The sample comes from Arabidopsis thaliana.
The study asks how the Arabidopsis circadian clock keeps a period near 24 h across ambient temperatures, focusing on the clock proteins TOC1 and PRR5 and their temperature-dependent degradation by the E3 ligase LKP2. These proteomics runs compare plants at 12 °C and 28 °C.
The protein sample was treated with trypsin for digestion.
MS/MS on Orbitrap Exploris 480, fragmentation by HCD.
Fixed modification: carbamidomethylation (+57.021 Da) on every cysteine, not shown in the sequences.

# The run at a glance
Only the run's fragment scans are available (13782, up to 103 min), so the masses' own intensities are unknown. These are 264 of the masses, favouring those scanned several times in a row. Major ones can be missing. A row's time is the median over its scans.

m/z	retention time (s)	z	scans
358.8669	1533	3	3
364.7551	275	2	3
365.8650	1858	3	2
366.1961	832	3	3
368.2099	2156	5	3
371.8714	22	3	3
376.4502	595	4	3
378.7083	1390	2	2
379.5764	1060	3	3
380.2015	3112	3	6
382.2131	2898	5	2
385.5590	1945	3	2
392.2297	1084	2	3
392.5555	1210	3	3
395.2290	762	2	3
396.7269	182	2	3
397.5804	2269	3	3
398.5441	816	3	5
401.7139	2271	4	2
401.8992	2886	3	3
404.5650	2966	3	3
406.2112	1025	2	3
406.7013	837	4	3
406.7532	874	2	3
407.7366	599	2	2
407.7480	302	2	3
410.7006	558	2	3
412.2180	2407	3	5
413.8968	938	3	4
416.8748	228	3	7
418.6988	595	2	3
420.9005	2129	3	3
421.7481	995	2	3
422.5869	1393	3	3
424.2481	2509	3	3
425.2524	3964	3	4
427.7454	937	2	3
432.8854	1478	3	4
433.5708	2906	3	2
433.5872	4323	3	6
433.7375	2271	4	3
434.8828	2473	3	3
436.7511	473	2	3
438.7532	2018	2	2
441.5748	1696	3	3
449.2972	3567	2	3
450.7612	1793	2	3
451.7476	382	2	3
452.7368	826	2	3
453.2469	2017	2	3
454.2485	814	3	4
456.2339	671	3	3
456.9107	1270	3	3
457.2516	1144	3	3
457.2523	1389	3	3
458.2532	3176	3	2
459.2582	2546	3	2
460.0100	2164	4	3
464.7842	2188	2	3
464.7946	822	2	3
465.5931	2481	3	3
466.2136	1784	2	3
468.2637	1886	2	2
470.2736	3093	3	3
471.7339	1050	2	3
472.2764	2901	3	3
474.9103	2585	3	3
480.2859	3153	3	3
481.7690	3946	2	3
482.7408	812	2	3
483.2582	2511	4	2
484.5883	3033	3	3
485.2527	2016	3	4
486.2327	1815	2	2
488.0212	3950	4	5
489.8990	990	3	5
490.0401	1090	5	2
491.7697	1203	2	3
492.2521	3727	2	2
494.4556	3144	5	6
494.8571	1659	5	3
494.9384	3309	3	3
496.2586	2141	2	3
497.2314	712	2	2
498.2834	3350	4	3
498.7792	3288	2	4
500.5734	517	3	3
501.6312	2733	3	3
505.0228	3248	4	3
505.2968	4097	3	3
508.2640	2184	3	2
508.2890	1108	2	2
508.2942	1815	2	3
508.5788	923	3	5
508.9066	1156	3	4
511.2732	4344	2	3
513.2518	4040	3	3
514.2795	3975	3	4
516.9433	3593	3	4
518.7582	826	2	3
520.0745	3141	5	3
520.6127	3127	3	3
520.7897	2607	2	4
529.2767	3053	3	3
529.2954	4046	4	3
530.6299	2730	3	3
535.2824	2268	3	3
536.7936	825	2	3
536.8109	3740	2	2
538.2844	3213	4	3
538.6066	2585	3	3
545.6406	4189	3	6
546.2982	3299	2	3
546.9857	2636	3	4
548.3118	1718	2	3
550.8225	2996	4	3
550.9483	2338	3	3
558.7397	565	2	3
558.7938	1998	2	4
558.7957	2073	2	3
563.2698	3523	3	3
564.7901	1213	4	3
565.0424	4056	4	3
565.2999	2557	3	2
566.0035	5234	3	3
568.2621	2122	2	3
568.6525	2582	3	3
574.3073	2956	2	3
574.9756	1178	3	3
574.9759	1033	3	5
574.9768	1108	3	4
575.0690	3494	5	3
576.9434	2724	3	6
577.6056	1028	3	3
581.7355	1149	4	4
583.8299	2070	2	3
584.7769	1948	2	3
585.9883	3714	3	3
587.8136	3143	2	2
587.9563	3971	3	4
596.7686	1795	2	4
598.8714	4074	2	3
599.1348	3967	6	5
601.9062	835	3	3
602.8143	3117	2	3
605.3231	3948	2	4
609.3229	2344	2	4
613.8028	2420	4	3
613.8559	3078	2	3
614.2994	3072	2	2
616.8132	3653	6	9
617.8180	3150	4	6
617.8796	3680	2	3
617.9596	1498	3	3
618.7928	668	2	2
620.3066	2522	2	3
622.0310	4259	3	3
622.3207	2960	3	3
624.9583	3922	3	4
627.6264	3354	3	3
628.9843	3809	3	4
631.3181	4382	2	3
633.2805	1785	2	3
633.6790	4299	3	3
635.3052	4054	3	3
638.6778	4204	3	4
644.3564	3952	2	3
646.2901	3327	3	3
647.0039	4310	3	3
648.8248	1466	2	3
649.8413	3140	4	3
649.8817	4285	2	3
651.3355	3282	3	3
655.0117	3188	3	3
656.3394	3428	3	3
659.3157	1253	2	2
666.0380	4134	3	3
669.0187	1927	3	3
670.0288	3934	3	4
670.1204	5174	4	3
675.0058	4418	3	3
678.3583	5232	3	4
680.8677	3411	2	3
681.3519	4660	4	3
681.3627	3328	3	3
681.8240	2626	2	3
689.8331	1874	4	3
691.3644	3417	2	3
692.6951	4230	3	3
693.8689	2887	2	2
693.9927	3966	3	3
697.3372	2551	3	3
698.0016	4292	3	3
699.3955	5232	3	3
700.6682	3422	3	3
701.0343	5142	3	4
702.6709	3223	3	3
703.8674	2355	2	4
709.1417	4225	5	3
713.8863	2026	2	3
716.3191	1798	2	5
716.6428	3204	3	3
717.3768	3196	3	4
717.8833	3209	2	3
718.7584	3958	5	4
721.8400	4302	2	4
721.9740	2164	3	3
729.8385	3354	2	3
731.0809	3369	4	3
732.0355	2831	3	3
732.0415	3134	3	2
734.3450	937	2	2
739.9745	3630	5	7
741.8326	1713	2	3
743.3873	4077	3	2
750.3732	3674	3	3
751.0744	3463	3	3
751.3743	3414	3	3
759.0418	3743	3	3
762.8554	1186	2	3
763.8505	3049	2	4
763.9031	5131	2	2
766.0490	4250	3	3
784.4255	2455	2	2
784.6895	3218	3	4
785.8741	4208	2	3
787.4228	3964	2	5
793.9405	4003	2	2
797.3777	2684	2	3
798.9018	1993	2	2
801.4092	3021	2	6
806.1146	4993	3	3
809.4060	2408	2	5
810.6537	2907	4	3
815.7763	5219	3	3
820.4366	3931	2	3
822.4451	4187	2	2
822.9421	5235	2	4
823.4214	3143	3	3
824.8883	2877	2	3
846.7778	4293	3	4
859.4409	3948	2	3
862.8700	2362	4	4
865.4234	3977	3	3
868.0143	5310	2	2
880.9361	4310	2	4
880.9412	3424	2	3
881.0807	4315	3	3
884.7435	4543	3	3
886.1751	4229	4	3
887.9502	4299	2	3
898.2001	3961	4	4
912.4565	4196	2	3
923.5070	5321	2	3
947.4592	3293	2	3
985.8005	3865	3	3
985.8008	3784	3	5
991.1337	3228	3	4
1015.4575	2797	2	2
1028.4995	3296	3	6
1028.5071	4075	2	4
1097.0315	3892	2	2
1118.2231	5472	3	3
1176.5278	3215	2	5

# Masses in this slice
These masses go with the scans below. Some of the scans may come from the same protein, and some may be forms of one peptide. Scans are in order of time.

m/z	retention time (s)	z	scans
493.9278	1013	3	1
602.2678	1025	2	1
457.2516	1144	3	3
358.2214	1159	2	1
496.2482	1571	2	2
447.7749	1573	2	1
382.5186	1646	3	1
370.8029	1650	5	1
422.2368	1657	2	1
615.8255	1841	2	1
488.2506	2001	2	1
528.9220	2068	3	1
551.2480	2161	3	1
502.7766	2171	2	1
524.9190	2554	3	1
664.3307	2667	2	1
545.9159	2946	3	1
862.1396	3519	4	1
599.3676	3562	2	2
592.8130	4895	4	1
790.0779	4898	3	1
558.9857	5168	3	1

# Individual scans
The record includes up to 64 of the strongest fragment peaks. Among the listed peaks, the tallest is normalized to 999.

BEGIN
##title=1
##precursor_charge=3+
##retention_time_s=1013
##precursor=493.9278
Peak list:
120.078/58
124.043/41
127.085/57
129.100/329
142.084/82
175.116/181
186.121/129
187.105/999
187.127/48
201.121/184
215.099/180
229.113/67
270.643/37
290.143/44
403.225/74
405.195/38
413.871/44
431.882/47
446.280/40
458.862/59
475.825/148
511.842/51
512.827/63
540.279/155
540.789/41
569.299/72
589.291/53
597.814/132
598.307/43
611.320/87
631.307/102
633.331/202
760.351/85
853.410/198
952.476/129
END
Peptide: DVAGGKVNQAHLDR
How sure: 0.99
Annotation: 175.12 = y1, 186.12 = GK internal, 187.11 = a2, 201.12 = LD-CO internal, 215.10 = b2, 229.11 = LD internal, 270.64 = y4++, 290.14 = y2, 403.23 = y3, 540.28 = y4, 540.79 = y9++, 569.30 = y10++, 589.29 = y11-NH3++, 597.81 = y11++, 611.32 = y5, 633.33 = y12++, 853.41 = y7, 952.48 = y8

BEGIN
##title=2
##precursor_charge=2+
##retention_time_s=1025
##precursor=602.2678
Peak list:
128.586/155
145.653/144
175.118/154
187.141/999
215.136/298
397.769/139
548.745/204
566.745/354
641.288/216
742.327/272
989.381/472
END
Peptide: TLSCTSSYER
How sure: 0.90
Annotation: 175.12 = y1, 187.14 = a2, 215.14 = b2, 641.29 = y5, 742.33 = y6, 989.38 = y8

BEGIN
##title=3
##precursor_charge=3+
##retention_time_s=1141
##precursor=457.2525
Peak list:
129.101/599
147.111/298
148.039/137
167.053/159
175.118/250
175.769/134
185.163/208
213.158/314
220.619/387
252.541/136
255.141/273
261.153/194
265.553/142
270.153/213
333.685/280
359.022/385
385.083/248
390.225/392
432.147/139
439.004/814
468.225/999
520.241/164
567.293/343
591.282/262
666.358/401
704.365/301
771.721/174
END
Peptide: SRSHVVLACVNK
How sure: 0.99
Annotation: 129.10 = y1-H2O, 147.11 = y1, 185.16 = VL-CO internal, 213.16 = VL internal, 261.15 = y2, 333.69 = b6++, 390.23 = b7++, 468.23 = b4, 520.24 = y4, 567.29 = b5, 591.28 = y5, 666.36 = b6, 704.37 = y6

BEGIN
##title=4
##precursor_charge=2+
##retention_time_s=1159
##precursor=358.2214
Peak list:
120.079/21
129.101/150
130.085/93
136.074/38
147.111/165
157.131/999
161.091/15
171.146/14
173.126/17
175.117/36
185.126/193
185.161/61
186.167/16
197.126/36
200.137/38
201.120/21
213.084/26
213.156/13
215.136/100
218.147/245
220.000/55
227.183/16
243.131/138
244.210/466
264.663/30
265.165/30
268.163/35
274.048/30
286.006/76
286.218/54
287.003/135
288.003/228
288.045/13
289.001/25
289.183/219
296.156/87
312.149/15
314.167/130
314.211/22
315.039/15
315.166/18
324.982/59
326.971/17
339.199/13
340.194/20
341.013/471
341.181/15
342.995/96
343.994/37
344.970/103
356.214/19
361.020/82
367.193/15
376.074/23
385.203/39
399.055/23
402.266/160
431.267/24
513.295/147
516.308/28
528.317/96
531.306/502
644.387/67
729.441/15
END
Peptide: AIELAAK
How sure: 0.99
Annotation: 129.10 = y1-H2O, 130.09 = y1-NH3, 147.11 = y1, 157.13 = a2, 185.13 = b2, 200.14 = y2-H2O, 201.12 = y2-NH3, 215.14 = IE-CO internal, 218.15 = y2, 243.13 = IE internal, 289.18 = y3, 296.16 = b3-H2O, 314.17 = b3, 356.21 = IEL internal, 385.20 = ELAA internal, 402.27 = y4, 513.30 = y5-H2O, 531.31 = y5, 644.39 = y6

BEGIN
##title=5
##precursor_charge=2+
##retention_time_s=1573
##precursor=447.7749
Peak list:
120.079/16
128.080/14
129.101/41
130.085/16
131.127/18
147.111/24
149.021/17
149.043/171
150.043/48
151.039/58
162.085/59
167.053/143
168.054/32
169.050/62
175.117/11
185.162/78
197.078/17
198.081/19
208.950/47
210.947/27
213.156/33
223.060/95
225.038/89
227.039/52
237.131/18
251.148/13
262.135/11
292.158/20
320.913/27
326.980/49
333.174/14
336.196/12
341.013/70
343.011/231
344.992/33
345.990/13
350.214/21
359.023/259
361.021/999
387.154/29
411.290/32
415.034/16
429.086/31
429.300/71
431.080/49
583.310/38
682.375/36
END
Peptide: LVVHLADK
How sure: 0.90
Annotation: 129.10 = y1-H2O, 130.09 = y1-NH3, 147.11 = y1, 185.16 = a2, 213.16 = b2, 262.14 = y2, 292.16 = y5++, 333.17 = y3, 583.31 = y5, 682.38 = y6

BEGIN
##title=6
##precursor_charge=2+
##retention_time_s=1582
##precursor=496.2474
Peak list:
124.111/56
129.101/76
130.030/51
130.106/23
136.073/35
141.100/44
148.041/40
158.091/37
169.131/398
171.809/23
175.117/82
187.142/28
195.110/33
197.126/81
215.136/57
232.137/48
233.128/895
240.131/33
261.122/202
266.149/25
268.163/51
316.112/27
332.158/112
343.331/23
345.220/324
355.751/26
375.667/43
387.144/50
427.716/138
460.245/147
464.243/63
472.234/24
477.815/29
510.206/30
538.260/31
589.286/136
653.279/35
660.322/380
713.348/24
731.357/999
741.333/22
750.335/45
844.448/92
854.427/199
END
Peptide: M[Oxidation]IAAEDIGR
How sure: 0.99
Annotation: 158.09 = y1-NH3, 175.12 = y1, 197.13 = b2-CH4SO, 232.14 = y2, 233.13 = a2, 261.12 = b2, 268.16 = b3-CH4SO, 316.11 = AED internal, 332.16 = b3, 345.22 = y3, 387.14 = AAED internal, 460.25 = y4, 464.24 = p-CH4SO++, 589.29 = y5, 660.32 = y6, 713.35 = y7-H2O, 731.36 = y7, 844.45 = y8

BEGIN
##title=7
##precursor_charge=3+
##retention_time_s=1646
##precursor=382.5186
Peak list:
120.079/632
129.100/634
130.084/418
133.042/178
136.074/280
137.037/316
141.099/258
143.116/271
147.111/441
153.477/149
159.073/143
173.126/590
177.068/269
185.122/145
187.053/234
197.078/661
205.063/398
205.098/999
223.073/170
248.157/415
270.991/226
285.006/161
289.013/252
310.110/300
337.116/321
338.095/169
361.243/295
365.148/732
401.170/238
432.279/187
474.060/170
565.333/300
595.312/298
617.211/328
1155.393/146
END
Peptide: DGHFCPALTK
How sure: 0.99
Annotation: 120.08 = Imm-F, 129.10 = y1-H2O, 130.08 = y1-NH3, 133.04 = Imm-C(cam), 147.11 = y1, 248.16 = y2, 310.11 = b3, 361.24 = y3, 432.28 = y4, 617.21 = b5

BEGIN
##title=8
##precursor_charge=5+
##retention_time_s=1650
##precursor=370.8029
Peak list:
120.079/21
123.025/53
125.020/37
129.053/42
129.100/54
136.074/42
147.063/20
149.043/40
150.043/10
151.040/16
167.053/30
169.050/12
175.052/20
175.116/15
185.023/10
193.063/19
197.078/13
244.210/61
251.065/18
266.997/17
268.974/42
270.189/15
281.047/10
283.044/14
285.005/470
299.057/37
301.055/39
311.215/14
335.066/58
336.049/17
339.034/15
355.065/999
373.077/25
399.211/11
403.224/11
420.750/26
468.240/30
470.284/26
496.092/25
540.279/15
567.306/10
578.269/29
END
Compared with scan 1, this peptide measures about 370.22 Da heavier. The peaks in common include scan 1's y1, y3 and y4.
Peptide: ELKDVAGGKVNQAHLDR
How sure: 0.60
Annotation: 175.12 = y1, 403.22 = y3, 468.24 = b4-H2O, 540.28 = y4, 567.31 = b5-H2O

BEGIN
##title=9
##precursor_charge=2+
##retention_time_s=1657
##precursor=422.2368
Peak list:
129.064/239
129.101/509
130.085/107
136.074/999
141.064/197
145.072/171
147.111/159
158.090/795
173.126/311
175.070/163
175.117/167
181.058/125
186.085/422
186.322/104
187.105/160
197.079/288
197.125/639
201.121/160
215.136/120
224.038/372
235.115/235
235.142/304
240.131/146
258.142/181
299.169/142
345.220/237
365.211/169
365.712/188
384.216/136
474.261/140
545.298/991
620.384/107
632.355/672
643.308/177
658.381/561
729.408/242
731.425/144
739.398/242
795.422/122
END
Peptide: NAIAELGR
How sure: 0.99
Annotation: 158.09 = a2, 175.12 = y1, 186.09 = b2, 299.17 = b3, 345.22 = y3, 365.21 = y7++, 474.26 = y4, 545.30 = y5, 658.38 = y6

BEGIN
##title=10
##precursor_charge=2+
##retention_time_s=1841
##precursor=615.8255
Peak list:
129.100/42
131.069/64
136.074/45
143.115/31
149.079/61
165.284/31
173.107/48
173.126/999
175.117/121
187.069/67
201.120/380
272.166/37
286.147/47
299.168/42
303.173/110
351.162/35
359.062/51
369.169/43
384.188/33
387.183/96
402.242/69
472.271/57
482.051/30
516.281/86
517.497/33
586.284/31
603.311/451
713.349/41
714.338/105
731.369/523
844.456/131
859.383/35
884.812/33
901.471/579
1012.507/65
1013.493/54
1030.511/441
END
Peptide: SLEGLQSNVQR
How sure: 0.99
Annotation: 173.13 = a2, 175.12 = y1, 187.07 = EG internal, 201.12 = b2, 286.15 = y2-NH3, 299.17 = GLQ internal, 303.17 = y2, 369.17 = b4-H2O, 387.18 = b4, 402.24 = y3, 516.28 = y4, 586.28 = y5-NH3, 603.31 = y5, 714.34 = y6-NH3, 731.37 = y6, 844.46 = y7, 901.47 = y8, 1012.51 = y9-H2O, 1013.49 = y9-NH3, 1030.51 = y9

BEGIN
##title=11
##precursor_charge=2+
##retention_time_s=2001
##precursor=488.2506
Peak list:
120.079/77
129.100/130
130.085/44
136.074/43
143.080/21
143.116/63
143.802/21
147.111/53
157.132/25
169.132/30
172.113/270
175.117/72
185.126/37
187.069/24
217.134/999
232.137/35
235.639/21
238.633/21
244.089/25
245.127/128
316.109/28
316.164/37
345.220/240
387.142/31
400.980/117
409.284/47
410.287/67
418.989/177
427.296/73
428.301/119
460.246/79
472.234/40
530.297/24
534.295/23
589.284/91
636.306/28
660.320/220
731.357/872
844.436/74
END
Compared with scan 6, this peptide measures about 15.99 Da lighter. The peaks in common include that scan's y1, y2, y3, y4, y5, y6, y7 and y8. Moved by the same mass: scan 6's b2 to 245.13, b3 to 316.16.
Peptide: MIAAEDIGR
How sure: 0.99
Annotation: 143.08 = AA internal, 157.13 = IA-CO internal, 175.12 = y1, 185.13 = IA internal, 217.13 = a2, 232.14 = y2, 245.13 = b2, 316.11 = AED internal, 316.16 = b3, 345.22 = y3, 387.14 = AAED internal, 460.25 = y4, 589.28 = y5, 660.32 = y6, 731.36 = y7, 844.44 = y8

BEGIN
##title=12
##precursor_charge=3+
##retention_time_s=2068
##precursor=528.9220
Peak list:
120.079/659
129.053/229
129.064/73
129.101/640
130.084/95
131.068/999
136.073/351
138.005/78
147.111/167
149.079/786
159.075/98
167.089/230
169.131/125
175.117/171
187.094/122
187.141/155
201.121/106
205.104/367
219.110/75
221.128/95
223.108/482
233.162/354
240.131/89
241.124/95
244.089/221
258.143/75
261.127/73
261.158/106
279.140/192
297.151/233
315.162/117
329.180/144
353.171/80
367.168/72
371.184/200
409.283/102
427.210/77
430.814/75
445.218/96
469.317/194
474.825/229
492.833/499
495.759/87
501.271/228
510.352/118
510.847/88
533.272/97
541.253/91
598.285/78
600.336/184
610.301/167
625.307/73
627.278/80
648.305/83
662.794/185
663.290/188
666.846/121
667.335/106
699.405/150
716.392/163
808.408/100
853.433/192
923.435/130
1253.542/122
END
Peptide: IFAGDSADGEKFAEK
How sure: 0.90
Annotation: 120.08 = Imm-F, 129.10 = y1-H2O, 130.08 = y1-NH3, 147.11 = y1, 233.16 = a2, 258.14 = y2-H2O, 261.16 = b2, 329.18 = y3-H2O, 541.25 = y10++, 627.28 = y12++, 662.79 = y13++, 663.29 = y13++ 13C, 808.41 = y7, 923.44 = y8, 1253.54 = y12

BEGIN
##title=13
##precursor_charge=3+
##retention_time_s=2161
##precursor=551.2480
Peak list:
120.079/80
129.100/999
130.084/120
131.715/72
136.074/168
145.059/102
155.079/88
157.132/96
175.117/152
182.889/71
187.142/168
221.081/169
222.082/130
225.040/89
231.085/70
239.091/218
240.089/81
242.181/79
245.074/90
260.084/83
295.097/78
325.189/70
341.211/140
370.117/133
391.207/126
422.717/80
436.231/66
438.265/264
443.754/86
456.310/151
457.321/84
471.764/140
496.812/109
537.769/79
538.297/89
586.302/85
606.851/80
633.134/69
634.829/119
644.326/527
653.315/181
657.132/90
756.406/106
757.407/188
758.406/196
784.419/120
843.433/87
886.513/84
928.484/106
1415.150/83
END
Peptide: SGDEM[Oxidation]TSFKDYVTR
How sure: 0.99
Annotation: 120.08 = Imm-F, 136.07 = Imm-Y, 145.06 = b2, 175.12 = y1, 260.08 = b3, 391.21 = y6++, 538.30 = y4, 653.32 = y5, 928.48 = y7

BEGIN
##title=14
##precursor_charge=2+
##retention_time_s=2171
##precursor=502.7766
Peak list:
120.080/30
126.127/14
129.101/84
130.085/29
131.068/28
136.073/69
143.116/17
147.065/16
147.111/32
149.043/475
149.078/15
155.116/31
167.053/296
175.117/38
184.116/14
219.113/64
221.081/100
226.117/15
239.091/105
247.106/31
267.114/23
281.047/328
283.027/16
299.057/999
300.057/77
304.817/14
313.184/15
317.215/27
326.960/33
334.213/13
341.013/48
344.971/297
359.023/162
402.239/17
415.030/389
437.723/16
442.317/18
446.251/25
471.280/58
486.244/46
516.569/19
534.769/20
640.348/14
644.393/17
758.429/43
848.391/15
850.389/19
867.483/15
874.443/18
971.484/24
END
Peptide: M[Oxidation]VNVVEGLK
How sure: 0.50
Annotation: 129.10 = y1-H2O, 130.09 = y1-NH3, 147.11 = y1, 219.11 = a2, 317.22 = y3, 644.39 = y6, 758.43 = y7

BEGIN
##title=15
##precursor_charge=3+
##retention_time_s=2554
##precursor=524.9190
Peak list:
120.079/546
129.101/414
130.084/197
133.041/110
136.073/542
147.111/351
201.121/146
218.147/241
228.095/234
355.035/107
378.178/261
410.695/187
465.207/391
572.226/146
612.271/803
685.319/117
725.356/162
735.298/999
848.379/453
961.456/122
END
Peptide: YNREGDLLFSCAK
How sure: 0.99
Annotation: 120.08 = Imm-F, 129.10 = y1-H2O, 130.08 = y1-NH3, 133.04 = Imm-C(cam), 136.07 = Imm-Y, 147.11 = y1, 201.12 = y2-NH3, 218.15 = y2, 378.18 = y3, 465.21 = y4, 612.27 = y5, 725.36 = y6, 735.30 = b6, 848.38 = b7, 961.46 = b8

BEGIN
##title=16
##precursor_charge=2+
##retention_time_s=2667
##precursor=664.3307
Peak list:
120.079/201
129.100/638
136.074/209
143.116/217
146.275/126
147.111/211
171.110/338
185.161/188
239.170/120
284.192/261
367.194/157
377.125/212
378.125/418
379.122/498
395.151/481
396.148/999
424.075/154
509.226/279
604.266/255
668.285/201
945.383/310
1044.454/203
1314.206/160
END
Peptide: VALVNYGEDYGK
How sure: 0.99
Annotation: 129.10 = y1-H2O, 136.07 = Imm-Y, 143.12 = a2, 147.11 = y1, 171.11 = b2, 284.19 = b3, 367.19 = y3, 668.29 = y6, 945.38 = y8, 1044.45 = y9

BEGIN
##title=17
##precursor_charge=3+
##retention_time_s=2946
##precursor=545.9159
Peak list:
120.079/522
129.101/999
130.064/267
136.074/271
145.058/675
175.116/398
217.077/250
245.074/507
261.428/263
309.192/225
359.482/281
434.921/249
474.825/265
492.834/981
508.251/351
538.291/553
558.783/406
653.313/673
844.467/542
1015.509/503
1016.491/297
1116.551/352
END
Compared with scan 13, this peptide measures about 16.00 Da lighter. Shared peaks include that scan's b2, y1, y4 and y5.
Peptide: SGDEMTSFKDYVTR
How sure: 0.90
Annotation: 120.08 = Imm-F, 136.07 = Imm-Y, 145.06 = b2, 175.12 = y1, 217.08 = DE-CO internal, 245.07 = DE internal, 508.25 = y8++, 538.29 = y4, 558.78 = y9++, 653.31 = y5, 1015.51 = y8, 1116.55 = y9

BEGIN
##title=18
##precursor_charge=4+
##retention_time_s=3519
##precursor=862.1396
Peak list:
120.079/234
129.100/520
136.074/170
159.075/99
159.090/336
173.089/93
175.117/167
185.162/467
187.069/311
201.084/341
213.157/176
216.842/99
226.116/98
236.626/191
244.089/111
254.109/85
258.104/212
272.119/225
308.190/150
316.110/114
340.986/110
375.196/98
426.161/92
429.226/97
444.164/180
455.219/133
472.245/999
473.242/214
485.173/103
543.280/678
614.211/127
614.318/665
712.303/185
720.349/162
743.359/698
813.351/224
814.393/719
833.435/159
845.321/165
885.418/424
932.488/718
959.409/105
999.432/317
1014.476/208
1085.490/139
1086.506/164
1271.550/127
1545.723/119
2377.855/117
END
Peptide: VIDTFEKVPEEEEGEGEAGEGEAEAAEAAPAER
How sure: 0.90
Annotation: 120.08 = Imm-F, 159.08 = EG-CO internal, 173.09 = EA-CO internal, 175.12 = y1, 185.16 = a2, 187.07 = EG internal, 201.08 = EA internal, 213.16 = b2, 236.63 = y4++, 244.09 = GEG internal, 254.11 = AEA-H2O internal, 258.10 = GEA internal, 272.12 = AEA internal, 316.11 = EEG internal, 375.20 = y3, 429.23 = b4, 455.22 = y4-NH3, 472.25 = y4, 543.28 = y5, 614.32 = y6, 743.36 = y7, 814.39 = y8, 833.44 = b7, 885.42 = y9, 932.49 = b8, 959.41 = b17++, 1014.48 = y10, 1545.72 = b13

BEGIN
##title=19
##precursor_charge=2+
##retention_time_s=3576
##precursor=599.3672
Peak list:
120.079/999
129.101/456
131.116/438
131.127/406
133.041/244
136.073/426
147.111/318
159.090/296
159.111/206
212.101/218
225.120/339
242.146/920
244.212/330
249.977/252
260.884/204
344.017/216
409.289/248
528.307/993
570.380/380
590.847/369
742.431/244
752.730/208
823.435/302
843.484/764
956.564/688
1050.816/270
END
Peptide: LQITTLPNGLK
How sure: 0.90
Annotation: 129.10 = y1-H2O, 147.11 = y1, 212.10 = PN internal, 225.12 = b2-NH3, 242.15 = b2, 528.31 = y5, 590.85 = p-NH3++, 742.43 = y7, 843.48 = y8, 956.56 = y9

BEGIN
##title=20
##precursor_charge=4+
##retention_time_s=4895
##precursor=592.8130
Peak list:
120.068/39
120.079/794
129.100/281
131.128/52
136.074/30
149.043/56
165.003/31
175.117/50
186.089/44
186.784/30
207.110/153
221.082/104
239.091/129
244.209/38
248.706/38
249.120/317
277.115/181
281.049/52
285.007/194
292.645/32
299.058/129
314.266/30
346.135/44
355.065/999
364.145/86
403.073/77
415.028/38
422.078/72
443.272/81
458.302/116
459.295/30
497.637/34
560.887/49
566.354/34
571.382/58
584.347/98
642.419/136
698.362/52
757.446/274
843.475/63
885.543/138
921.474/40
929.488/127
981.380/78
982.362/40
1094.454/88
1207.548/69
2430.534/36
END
Peptide: FESFGDSSREDLIKDAILAVR
How sure: 0.90
Annotation: 120.08 = Imm-F, 175.12 = y1, 249.12 = a2, 277.12 = b2, 346.14 = b3-H2O, 364.15 = b3, 443.27 = y8++, 458.30 = y4, 571.38 = y5, 642.42 = y6, 757.45 = y7, 843.48 = y15++, 885.54 = y8, 929.49 = y17++

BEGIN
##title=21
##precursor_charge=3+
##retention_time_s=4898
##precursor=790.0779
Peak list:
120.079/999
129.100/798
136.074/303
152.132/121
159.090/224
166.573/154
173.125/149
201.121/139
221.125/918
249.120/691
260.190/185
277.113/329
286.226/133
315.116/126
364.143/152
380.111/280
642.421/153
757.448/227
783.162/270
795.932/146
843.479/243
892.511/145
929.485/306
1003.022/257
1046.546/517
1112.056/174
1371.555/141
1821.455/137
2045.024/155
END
The same neutral mass as scan 20, in a different charge state and at about the same time. Recurring here: that scan's b2, b3, y6, y7, y15++ and y17++.
Peptide: FESFGDSSREDLIKDAILAVR
How sure: 0.90
Annotation: 120.08 = Imm-F, 249.12 = a2, 277.11 = b2, 364.14 = b3, 642.42 = y6, 757.45 = y7, 843.48 = y15++, 929.49 = y17++, 1003.02 = y18++, 1046.55 = y19++

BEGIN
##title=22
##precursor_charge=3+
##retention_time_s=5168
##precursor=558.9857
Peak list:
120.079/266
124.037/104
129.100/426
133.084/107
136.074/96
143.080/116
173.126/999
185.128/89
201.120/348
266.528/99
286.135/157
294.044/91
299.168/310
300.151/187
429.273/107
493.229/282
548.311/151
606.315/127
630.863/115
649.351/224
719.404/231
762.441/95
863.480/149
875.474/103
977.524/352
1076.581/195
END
Peptide: SLVDALVNTLTGTSKR
How sure: 0.90
Annotation: 173.13 = a2, 201.12 = b2, 286.14 = VDA internal, 300.15 = DAL internal, 548.31 = y5, 630.86 = y12++, 649.35 = y6, 762.44 = y7, 863.48 = y8, 977.52 = y9, 1076.58 = y10

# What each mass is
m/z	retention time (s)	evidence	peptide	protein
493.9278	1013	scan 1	DVAGGKVNQAHLDR	MPPalpha1
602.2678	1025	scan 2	TLSCTSSYER	CUV
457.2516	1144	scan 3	SRSHVVLACVNK	PAF1 (or a close relative)
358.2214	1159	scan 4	AIELAAK	MPPalpha1
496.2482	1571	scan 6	M[Oxidation]IAAEDIGR	MPPalpha1 (or a close relative)
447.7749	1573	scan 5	LVVHLADK	PAF1 (or a close relative)
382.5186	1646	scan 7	DGHFCPALTK	FKBP62
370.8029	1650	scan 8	ELKDVAGGKVNQAHLDR (uncertain)	MPPalpha1, if the peptide is right
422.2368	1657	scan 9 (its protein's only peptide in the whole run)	NAIAELGR	UPP (rests on one peptide)
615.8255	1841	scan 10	SLEGLQSNVQR	RPL13D
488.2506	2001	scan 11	MIAAEDIGR	MPPalpha1 (or a close relative)
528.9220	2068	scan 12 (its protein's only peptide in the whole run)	IFAGDSADGEKFAEK	T3F20.1 (rests on one peptide)
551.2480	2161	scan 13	SGDEM[Oxidation]TSFKDYVTR	HSP90-1
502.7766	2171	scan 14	M[Oxidation]VNVVEGLK (uncertain)	F10B6.11 (Q9LQV9), if the peptide is right
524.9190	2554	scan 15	YNREGDLLFSCAK	TIF3I1
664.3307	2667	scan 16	VALVNYGEDYGK	RPL14A
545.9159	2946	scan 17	SGDEMTSFKDYVTR	HSP90-1
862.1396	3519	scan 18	VIDTFEKVPEEEEGEGEAGEGEAEAAEAAPAER	PAF1
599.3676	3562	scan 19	LQITTLPNGLK	MPPalpha1
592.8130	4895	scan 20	FESFGDSSREDLIKDAILAVR	PAF1
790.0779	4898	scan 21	FESFGDSSREDLIKDAILAVR	PAF1
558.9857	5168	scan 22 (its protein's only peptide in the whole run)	SLVDALVNTLTGTSKR	ARM repeat superfamily protein (F4IVJ8) (rests on one peptide)

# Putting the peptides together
- Scans 1, 4, 6, 11 and 19: 4 peptides of Probable mitochondrial-processing peptidase subunit alpha-1, mitochondrial (MPPalpha1, Q9ZU25). These scans cover residues 78-88, 395-401, 405-418 and 435-443 of its 503 residues. 1 of the peptides could also come from a close relative. Scan 8 may belong here too.
- Scans 3, 5, 18, 20 and 21: 4 peptides of Proteasome subunit alpha type-1-A (PAF1, P34066). These scans cover residues 40-51, 108-115, 176-196 and 231-263 of its 278 residues. 2 of the peptides could also come from a close relative.